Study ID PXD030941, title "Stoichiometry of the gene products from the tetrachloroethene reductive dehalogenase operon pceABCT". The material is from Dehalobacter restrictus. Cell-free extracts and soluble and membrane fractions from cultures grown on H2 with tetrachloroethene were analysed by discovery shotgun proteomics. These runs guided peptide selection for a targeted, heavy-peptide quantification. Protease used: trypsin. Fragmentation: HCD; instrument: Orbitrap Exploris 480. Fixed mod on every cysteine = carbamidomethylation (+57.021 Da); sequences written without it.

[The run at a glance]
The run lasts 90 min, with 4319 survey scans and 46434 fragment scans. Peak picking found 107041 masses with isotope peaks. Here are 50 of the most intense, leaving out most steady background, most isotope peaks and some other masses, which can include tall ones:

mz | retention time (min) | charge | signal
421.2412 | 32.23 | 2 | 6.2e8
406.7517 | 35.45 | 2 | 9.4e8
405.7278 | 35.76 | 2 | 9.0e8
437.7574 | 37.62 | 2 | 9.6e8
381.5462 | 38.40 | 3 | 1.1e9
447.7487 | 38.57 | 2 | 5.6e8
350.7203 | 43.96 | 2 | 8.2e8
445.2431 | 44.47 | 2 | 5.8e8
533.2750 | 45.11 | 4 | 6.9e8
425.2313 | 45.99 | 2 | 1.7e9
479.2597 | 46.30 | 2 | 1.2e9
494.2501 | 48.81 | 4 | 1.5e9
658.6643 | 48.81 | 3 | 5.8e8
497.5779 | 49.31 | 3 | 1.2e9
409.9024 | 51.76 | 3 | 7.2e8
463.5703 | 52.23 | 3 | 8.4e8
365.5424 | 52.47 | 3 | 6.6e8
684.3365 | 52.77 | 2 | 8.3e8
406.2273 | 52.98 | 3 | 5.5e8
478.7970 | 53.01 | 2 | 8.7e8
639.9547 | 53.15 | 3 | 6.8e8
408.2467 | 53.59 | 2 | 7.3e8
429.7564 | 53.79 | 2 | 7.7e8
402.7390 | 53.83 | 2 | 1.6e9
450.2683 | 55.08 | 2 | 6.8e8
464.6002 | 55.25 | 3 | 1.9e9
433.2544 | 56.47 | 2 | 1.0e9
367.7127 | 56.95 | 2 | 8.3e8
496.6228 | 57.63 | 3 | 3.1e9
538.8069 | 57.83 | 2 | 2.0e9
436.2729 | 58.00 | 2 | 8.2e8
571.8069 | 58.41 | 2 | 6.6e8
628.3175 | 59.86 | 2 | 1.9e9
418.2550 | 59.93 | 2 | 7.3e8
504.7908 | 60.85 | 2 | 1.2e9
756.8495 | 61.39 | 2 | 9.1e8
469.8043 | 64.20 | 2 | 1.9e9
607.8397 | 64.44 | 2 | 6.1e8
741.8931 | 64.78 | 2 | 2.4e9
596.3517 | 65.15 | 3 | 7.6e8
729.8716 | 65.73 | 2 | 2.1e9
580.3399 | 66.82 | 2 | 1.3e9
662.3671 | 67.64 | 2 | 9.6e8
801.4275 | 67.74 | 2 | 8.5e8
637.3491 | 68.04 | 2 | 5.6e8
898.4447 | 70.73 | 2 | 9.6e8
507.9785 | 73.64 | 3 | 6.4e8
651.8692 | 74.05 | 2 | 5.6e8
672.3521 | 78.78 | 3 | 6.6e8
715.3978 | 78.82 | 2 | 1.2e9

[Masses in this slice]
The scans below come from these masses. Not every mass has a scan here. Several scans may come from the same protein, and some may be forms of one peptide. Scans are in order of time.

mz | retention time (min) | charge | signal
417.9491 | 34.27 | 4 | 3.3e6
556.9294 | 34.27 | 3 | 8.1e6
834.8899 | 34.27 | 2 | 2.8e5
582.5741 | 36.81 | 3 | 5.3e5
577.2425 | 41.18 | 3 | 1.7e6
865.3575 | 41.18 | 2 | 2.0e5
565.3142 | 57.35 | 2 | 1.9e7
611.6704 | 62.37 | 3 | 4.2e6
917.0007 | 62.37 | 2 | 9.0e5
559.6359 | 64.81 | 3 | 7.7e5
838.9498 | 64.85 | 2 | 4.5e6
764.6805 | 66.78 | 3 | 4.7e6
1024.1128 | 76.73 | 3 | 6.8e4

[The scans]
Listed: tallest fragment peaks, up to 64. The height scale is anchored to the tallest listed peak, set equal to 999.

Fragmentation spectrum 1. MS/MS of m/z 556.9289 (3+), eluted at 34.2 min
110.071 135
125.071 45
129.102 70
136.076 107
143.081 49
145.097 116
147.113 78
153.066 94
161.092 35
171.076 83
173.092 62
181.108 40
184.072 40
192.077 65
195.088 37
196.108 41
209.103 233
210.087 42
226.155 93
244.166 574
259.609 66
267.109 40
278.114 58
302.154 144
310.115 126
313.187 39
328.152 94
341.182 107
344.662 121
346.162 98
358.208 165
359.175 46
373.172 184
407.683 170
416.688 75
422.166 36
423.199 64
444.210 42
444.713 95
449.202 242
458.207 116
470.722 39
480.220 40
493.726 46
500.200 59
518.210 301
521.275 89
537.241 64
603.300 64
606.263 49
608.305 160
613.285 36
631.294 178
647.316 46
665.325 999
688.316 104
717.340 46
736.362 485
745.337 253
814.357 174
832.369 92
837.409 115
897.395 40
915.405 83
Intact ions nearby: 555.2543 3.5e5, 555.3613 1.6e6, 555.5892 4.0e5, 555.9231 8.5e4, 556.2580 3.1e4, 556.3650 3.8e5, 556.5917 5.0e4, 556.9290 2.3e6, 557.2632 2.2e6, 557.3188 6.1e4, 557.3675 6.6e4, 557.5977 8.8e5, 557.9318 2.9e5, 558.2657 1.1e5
Peak identities:
ion	m/z
imm H	110.07
y1-H2O	129.10
imm Y	136.08
internal TA-CO	145.10
y1	147.11
internal TA	173.09
a2	181.11
internal HG	195.09
b2	209.10
y2-H2O	226.16
y2	244.17
b5++	259.61
internal YN	278.11
internal HGD	310.12
b3-H2O	328.15
y3-NH3	341.18
b7++	344.66
b3	346.16
y3	358.21
b8++	373.17
b9-H2O++	407.68
b9++	416.69
internal GSYN	422.17
internal HGDI	423.20
b10-H2O++	458.21
b11-H2O++	493.73
b5-H2O	500.20
b5	518.21
y4	521.28
a6	603.30
y5	608.31
b6-H2O	613.29
b6	631.29
y6-H2O	647.32
y6	665.33
b7	688.32
a8	717.34
y7	736.36
b8	745.34
b9-H2O	814.36
b9	832.37
y8	837.41
b10-H2O	915.41
Hits:
1) AHHGDIGGSTAGSYNPK [0.99]
From: Hydantoinase B/oxoprolinase family protein (GQ588_10240, A0A857DKR5)

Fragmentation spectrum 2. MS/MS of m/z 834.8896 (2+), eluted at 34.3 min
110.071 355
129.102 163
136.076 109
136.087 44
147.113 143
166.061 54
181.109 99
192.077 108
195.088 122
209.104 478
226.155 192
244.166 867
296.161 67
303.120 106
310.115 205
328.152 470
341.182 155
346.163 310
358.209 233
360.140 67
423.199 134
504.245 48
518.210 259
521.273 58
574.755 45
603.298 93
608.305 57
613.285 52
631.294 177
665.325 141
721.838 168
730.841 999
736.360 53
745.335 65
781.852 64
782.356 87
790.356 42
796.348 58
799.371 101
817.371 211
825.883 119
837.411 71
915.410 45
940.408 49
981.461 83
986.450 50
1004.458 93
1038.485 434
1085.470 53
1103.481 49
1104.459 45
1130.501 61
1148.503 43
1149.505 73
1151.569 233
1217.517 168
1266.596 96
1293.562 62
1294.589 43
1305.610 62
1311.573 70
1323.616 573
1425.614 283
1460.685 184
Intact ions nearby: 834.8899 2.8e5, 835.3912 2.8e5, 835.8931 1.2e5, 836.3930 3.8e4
Same neutral mass as scan 1, at another charge and at about the same time. Shared peaks include scan 1's y1, y2, y3, y4, y5, y6, y7 and y8.
Peak identities:
ion	m/z
imm H	110.07
y1-H2O	129.10
imm Y	136.08
y1	147.11
a2	181.11
internal HG	195.09
b2	209.10
y2-H2O	226.16
y2	244.17
internal HGD	310.12
b3-H2O	328.15
y3-NH3	341.18
b3	346.16
y3	358.21
internal HGDI	423.20
y4-NH3	504.25
b5	518.21
y4	521.27
b13++	574.76
a6	603.30
y5	608.31
b6-H2O	613.29
b6	631.29
y6	665.33
y15-H2O++	721.84
y15++	730.84
y7	736.36
b8	745.34
y16++	799.37
prec-H2O++	825.88
y8	837.41
b10-H2O	915.41
y10	981.46
b11-H2O	986.45
b11	1004.46
y11	1038.49
b13-H2O	1130.50
b13	1148.50
y12	1151.57
y13	1266.60
b14-H2O	1293.56
y14-H2O	1305.61
b14	1311.57
y14	1323.62
b15	1425.61
y15	1460.69
Hits:
1) AHHGDIGGSTAGSYNPK [0.99]
From: Hydantoinase B/oxoprolinase family protein (GQ588_10240, A0A857DKR5)

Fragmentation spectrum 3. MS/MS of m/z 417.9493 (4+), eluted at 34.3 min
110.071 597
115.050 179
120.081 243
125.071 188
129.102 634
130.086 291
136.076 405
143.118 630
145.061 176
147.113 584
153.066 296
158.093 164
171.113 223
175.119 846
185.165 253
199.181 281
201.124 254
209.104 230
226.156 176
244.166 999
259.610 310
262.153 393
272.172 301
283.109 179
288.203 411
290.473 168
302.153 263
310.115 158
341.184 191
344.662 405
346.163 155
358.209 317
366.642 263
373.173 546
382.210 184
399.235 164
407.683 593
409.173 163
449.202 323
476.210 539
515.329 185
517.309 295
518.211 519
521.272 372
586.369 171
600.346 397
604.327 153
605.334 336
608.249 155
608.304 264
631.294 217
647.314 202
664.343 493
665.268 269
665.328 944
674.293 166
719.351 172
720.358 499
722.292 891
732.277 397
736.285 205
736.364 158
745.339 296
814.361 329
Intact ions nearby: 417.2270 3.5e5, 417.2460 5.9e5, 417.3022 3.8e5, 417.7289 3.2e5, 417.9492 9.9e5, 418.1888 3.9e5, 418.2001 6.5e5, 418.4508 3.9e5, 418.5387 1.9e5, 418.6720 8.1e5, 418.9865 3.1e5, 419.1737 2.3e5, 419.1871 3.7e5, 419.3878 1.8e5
Same neutral mass as scan 1, in a different charge state and at about the same time. Recurring here: scan 1's b8++, y1, y2, y3, y4, y5, y6 and y7.
Peak identities:
ion	m/z
imm H	110.07
internal GG	115.05
y1-H2O	129.10
y1-NH3	130.09
imm Y	136.08
internal IG-CO	143.12
internal GS	145.06
y1	147.11
internal IG	171.11
b2	209.10
y2-H2O	226.16
y2	244.17
b5++	259.61
internal HGD	310.12
y3-NH3	341.18
b7++	344.66
b3	346.16
y3	358.21
b8++	373.17
b9-H2O++	407.68
b5	518.21
y4	521.27
y5	608.30
b6	631.29
y6-H2O	647.31
y6	665.33
y7	736.36
b8	745.34
b9-H2O	814.36
Hits:
1) AHHGDIGGSTAGSYNPK [0.99]
From: Hydantoinase B/oxoprolinase family protein (GQ588_10240, A0A857DKR5)

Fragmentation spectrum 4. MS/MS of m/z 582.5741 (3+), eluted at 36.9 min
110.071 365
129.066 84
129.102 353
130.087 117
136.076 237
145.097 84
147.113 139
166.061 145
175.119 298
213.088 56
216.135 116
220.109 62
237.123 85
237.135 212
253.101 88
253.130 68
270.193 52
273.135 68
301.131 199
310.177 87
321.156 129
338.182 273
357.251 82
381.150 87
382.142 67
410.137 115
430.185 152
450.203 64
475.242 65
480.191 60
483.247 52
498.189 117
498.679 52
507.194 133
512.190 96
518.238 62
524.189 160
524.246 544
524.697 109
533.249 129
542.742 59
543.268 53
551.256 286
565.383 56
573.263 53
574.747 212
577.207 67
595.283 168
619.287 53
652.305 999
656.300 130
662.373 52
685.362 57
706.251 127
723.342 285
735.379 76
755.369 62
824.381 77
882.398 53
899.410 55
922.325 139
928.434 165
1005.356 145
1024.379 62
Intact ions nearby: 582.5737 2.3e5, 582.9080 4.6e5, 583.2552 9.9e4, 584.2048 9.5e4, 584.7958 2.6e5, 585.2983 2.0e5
Peak identities:
ion	m/z
imm H	110.07
internal AG	129.07
imm Y	136.08
y1	175.12
a2	273.14
b2	301.13
y2-NH3	321.16
y2	338.18
b8++	512.19
y4	524.25
b4	577.21
y5	595.28
y6	652.31
b5	706.25
y7	723.34
b7	922.33
b8-H2O	1005.36
Hits:
1) YHEM[+15.9949]ETDTAGAGEYR [0.99]
From: Hydantoinase B/oxoprolinase family protein (GQ588_10240, A0A857DKR5)

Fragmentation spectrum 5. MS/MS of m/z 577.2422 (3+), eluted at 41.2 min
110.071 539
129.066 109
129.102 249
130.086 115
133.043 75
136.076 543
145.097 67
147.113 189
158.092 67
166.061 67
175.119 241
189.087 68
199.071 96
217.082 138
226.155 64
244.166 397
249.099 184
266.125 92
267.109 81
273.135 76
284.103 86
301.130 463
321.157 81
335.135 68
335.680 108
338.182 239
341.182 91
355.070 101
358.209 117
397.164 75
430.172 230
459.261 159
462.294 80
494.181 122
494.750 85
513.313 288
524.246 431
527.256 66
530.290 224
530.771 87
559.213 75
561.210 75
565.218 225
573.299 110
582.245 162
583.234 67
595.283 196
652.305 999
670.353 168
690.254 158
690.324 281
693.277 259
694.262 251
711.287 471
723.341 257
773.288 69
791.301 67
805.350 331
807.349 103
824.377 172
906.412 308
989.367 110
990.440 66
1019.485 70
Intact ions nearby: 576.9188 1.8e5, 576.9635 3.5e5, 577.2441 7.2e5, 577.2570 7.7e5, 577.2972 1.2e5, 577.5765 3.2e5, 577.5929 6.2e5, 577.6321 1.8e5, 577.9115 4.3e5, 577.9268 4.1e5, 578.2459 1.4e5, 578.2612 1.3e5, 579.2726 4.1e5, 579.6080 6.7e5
Compared with scan 4, the neutral mass is about 16.00 Da lighter. Recurring here: that scan's b2, y1, y2, y4, y5, y6 and y7. Shifted by that mass: that scan's b4 to 561.21, b5 to 690.25.
Peak identities:
ion	m/z
imm H	110.07
internal AG	129.07
imm Y	136.08
y1-NH3	158.09
y1	175.12
internal TD-CO	189.09
internal TD-H2O	199.07
internal TD	217.08
internal HE-H2O	249.10
internal HE	267.11
a2	273.14
b2	301.13
y2-NH3	321.16
y2	338.18
b3	430.17
y4	524.25
b10-H2O++	559.21
b4	561.21
y5	595.28
y6	652.31
b5	690.25
y7	723.34
b6-H2O	773.29
b6	791.30
b8-H2O	989.37
Hits:
1) YHEMETDTAGAGEYR [0.99]
From: Hydantoinase B/oxoprolinase family protein (GQ588_10240, A0A857DKR5)

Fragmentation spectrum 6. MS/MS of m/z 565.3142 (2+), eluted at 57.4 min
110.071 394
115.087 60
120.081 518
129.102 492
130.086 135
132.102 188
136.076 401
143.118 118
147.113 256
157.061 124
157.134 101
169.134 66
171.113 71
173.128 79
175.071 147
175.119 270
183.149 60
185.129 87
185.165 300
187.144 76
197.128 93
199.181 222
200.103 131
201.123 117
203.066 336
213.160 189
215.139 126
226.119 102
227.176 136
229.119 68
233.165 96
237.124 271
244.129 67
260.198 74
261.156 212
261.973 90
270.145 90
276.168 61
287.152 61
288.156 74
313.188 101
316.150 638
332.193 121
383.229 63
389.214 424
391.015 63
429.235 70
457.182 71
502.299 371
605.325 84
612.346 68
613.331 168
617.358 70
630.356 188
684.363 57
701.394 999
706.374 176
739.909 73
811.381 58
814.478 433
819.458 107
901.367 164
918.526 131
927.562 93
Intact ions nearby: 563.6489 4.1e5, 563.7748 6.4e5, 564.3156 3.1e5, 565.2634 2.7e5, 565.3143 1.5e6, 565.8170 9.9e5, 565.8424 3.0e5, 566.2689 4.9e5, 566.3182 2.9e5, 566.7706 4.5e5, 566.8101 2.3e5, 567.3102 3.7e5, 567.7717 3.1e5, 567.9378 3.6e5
Peak identities:
ion	m/z
y1-H2O	129.10
y1-NH3	130.09
internal IG-CO	143.12
y1	147.11
internal LA-CO	157.13
internal IG	171.11
a2	175.07
internal LA	185.13
internal LL-CO	199.18
internal AQ	200.10
internal DL-CO	201.12
b2	203.07
internal LL	227.18
internal DL	229.12
y2-NH3	244.13
y2	261.16
a3	288.16
internal LAQ	313.19
b3	316.15
y3	332.19
y4	389.21
b4	429.24
y5	502.30
y6-NH3	613.33
y6	630.36
y7-NH3	684.36
y7	701.39
y8	814.48
y9	927.56
Hits:
1) SDLLAQIGANK [0.99]
From: Hydantoinase B/oxoprolinase family protein (GQ588_10240, A0A857DKR5)

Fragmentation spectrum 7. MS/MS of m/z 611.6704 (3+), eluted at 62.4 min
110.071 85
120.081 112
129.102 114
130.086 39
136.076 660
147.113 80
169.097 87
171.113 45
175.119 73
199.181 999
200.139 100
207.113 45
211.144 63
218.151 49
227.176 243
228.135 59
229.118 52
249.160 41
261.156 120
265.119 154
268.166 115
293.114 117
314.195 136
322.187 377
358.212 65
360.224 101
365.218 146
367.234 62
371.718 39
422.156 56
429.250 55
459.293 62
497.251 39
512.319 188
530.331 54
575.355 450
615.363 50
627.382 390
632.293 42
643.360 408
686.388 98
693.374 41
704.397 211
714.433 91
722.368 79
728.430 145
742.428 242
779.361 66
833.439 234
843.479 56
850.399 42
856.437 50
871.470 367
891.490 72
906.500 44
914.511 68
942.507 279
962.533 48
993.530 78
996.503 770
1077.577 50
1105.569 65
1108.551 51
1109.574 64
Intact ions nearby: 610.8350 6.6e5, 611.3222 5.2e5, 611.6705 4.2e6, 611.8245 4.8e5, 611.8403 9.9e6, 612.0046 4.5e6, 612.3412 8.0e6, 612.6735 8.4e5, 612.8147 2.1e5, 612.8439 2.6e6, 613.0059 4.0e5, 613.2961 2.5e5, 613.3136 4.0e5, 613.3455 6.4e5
Peak identities:
ion	m/z
y1-H2O	129.10
y1-NH3	130.09
imm Y	136.08
y1	147.11
internal PA	169.10
internal AV	171.11
internal IL-CO	199.18
internal IL	227.18
internal VE	229.12
y2	261.16
internal YT	265.12
internal PAV	268.17
y6++	314.20
b5++	322.19
y3	360.22
internal PAVV	367.23
b6++	371.72
y4	459.29
b4	512.32
y5	530.33
a5	615.36
y6	627.38
b5	643.36
a6	714.43
y7	728.43
b6	742.43
a7	843.48
b7	871.47
y8	891.49
a8	914.51
b8	942.51
y9	962.53
a9	1077.58
b9	1105.57
Hits:
1) RILEMVEAYTPAVVNK [0.99]
From: Hydantoinase B/oxoprolinase family protein (GQ588_10240, A0A857DKR5)

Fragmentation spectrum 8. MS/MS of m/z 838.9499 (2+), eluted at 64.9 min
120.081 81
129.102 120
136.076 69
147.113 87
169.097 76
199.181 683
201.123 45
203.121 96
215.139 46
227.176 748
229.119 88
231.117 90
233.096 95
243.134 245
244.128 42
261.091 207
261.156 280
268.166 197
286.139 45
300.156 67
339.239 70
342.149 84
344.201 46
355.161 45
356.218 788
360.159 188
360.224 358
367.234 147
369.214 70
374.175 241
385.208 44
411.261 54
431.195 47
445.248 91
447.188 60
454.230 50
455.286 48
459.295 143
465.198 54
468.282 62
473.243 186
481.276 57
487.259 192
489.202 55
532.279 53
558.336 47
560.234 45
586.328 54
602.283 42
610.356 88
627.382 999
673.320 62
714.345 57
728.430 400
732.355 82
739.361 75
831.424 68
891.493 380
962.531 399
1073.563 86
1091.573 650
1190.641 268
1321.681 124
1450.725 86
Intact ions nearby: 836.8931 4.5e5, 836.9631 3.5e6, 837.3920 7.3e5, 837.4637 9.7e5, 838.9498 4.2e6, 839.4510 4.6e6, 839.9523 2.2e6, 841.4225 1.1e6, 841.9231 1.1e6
Against scan 7, this peptide measures about 156.10 Da lighter. Recurring here: that scan's y1, y2, y3, y4, y6, y7, y8 and y9. Shifted by that mass: that scan's b4 to 356.22 (b3 here), b5 to 487.26 (b4 here), b6 to 586.33 (b5 here).
Peak identities:
ion	m/z
y1-H2O	129.10
imm Y	136.08
y1	147.11
internal PA	169.10
a2	199.18
internal VE-CO	201.12
internal MV-CO	203.12
internal LE-CO	215.14
b2	227.18
internal VE	229.12
internal MV	231.12
internal EM-CO	233.10
internal LE	243.13
y2-NH3	244.13
internal EM	261.09
y2	261.16
internal PAV	268.17
internal VEA	300.16
internal EMV-H2O	342.15
b3	356.22
internal EMV	360.16
y3	360.22
internal PAVV	367.23
internal TPAV	369.21
internal LEM	374.18
internal MVEA	431.20
y4	459.30
internal EAYT	465.20
internal LEMV	473.24
internal PAVVN	481.28
b4	487.26
internal EMVE	489.20
a5	558.34
b5	586.33
y6-NH3	610.36
y6	627.38
y7	728.43
y8	891.49
y9	962.53
y10-H2O	1073.56
y10	1091.57
y11	1190.64
y12	1321.68
y13	1450.73
Hits:
1) ILEMVEAYTPAVVNK [0.99]
From: Hydantoinase B/oxoprolinase family protein (GQ588_10240, A0A857DKR5)

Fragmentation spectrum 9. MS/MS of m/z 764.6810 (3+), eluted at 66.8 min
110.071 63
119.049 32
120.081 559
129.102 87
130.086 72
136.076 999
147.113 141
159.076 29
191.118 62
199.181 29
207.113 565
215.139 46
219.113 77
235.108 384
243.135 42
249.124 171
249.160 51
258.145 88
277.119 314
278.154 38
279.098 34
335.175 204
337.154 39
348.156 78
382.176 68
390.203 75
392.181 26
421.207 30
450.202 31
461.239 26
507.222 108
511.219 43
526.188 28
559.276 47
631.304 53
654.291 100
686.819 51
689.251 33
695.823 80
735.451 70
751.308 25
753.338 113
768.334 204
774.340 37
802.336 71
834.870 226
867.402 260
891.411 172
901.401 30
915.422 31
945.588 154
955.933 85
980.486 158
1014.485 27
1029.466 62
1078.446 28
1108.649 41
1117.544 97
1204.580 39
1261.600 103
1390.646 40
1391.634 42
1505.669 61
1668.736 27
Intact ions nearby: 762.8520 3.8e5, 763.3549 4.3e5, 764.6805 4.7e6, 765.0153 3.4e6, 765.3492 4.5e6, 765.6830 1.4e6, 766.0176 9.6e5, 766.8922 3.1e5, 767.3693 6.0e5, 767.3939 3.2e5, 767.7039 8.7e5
Peak identities:
ion	m/z
imm H	110.07
imm F	120.08
y1-H2O	129.10
y1-NH3	130.09
imm Y	136.08
y1	147.11
internal AF-CO	191.12
a2	207.11
internal EL-CO	215.14
internal AF	219.11
b2	235.11
internal EL	243.14
internal FE-CO	249.12
internal FE	277.12
y2	278.15
internal YD	279.10
y3	335.18
internal AFE	348.16
b3	382.18
internal FEL	390.20
internal LYD	392.18
y4	450.20
internal AFEL	461.24
y5	507.22
b4	511.22
y10++	559.28
y12++	631.30
y6	654.29
y13-H2O++	686.82
y13++	695.82
y7-NH3	751.31
y14++	753.34
y7	768.33
y15++	834.87
y8	867.40
y16++	891.41
y17++	955.93
y9	980.49
y18++	1029.47
y10	1117.54
y11	1204.58
y12	1261.60
y13	1390.65
y14	1505.67
y15	1668.74
Hits:
1) YAFELYDEGSHIVNFGDGMK [0.99]
From: Hydantoinase B/oxoprolinase family protein (GQ588_10240, A0A857DKR5)

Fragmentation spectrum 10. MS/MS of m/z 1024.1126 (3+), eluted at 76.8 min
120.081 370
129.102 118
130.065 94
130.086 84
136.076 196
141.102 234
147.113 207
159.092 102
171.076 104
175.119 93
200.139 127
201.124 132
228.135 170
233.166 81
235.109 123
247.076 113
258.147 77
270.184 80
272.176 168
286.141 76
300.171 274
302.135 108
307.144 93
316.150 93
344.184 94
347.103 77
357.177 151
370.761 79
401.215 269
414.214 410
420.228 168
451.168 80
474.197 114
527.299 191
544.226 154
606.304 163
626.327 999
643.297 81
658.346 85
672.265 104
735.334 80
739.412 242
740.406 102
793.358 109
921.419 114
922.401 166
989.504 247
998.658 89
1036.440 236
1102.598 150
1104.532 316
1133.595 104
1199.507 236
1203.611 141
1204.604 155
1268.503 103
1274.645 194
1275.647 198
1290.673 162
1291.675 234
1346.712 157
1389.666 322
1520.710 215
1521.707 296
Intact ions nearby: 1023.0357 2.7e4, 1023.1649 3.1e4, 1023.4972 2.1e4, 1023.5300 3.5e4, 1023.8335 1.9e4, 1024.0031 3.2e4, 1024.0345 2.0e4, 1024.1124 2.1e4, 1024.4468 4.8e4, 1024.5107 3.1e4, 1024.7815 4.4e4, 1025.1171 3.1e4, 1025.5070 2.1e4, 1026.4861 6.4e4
Peak identities: none
Hits: unassigned
Seems to contain ions of: IWNLMDAVDSYIPQPER [z=2] - y1 175.12, b2 300.17, y3 401.22, b3 414.21, b4 527.30, y5 626.33, y6 739.41, y8 989.50, y9 1104.53, y11 1274.65, y12 1389.67, y13 1520.71

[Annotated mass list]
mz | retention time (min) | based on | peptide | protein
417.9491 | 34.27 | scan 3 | AHHGDIGGSTAGSYNPK | Hydantoinase B/oxoprolinase family protein (A0A857DKR5)
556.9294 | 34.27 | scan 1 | AHHGDIGGSTAGSYNPK | Hydantoinase B/oxoprolinase family protein (A0A857DKR5)
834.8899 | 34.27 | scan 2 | AHHGDIGGSTAGSYNPK | Hydantoinase B/oxoprolinase family protein (A0A857DKR5)
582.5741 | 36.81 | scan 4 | YHEM[+15.9949]ETDTAGAGEYR | Hydantoinase B/oxoprolinase family protein (A0A857DKR5)
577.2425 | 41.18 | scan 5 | YHEMETDTAGAGEYR | Hydantoinase B/oxoprolinase family protein (A0A857DKR5)
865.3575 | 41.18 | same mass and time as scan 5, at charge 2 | YHEMETDTAGAGEYR | Hydantoinase B/oxoprolinase family protein (A0A857DKR5)
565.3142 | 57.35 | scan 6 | SDLLAQIGANK | Hydantoinase B/oxoprolinase family protein (A0A857DKR5)
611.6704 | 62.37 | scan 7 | RILEMVEAYTPAVVNK | Hydantoinase B/oxoprolinase family protein (A0A857DKR5)
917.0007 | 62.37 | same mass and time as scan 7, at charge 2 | RILEMVEAYTPAVVNK | Hydantoinase B/oxoprolinase family protein (A0A857DKR5)
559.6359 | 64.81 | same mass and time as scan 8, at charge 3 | ILEMVEAYTPAVVNK | Hydantoinase B/oxoprolinase family protein (A0A857DKR5)
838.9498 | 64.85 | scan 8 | ILEMVEAYTPAVVNK | Hydantoinase B/oxoprolinase family protein (A0A857DKR5)
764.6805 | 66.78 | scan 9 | YAFELYDEGSHIVNFGDGMK | Hydantoinase B/oxoprolinase family protein (A0A857DKR5)
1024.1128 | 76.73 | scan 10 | unlabelled | -

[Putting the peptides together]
- Scans 1, 2, 3, 4, 5, 6, 7, 8 and 9: 6 peptides of Hydantoinase B/oxoprolinase family protein (GQ588_10240, A0A857DKR5). These scans cover residues 126-142, 184-194, 199-214, 434-448 and 455-474 of its 583 residues.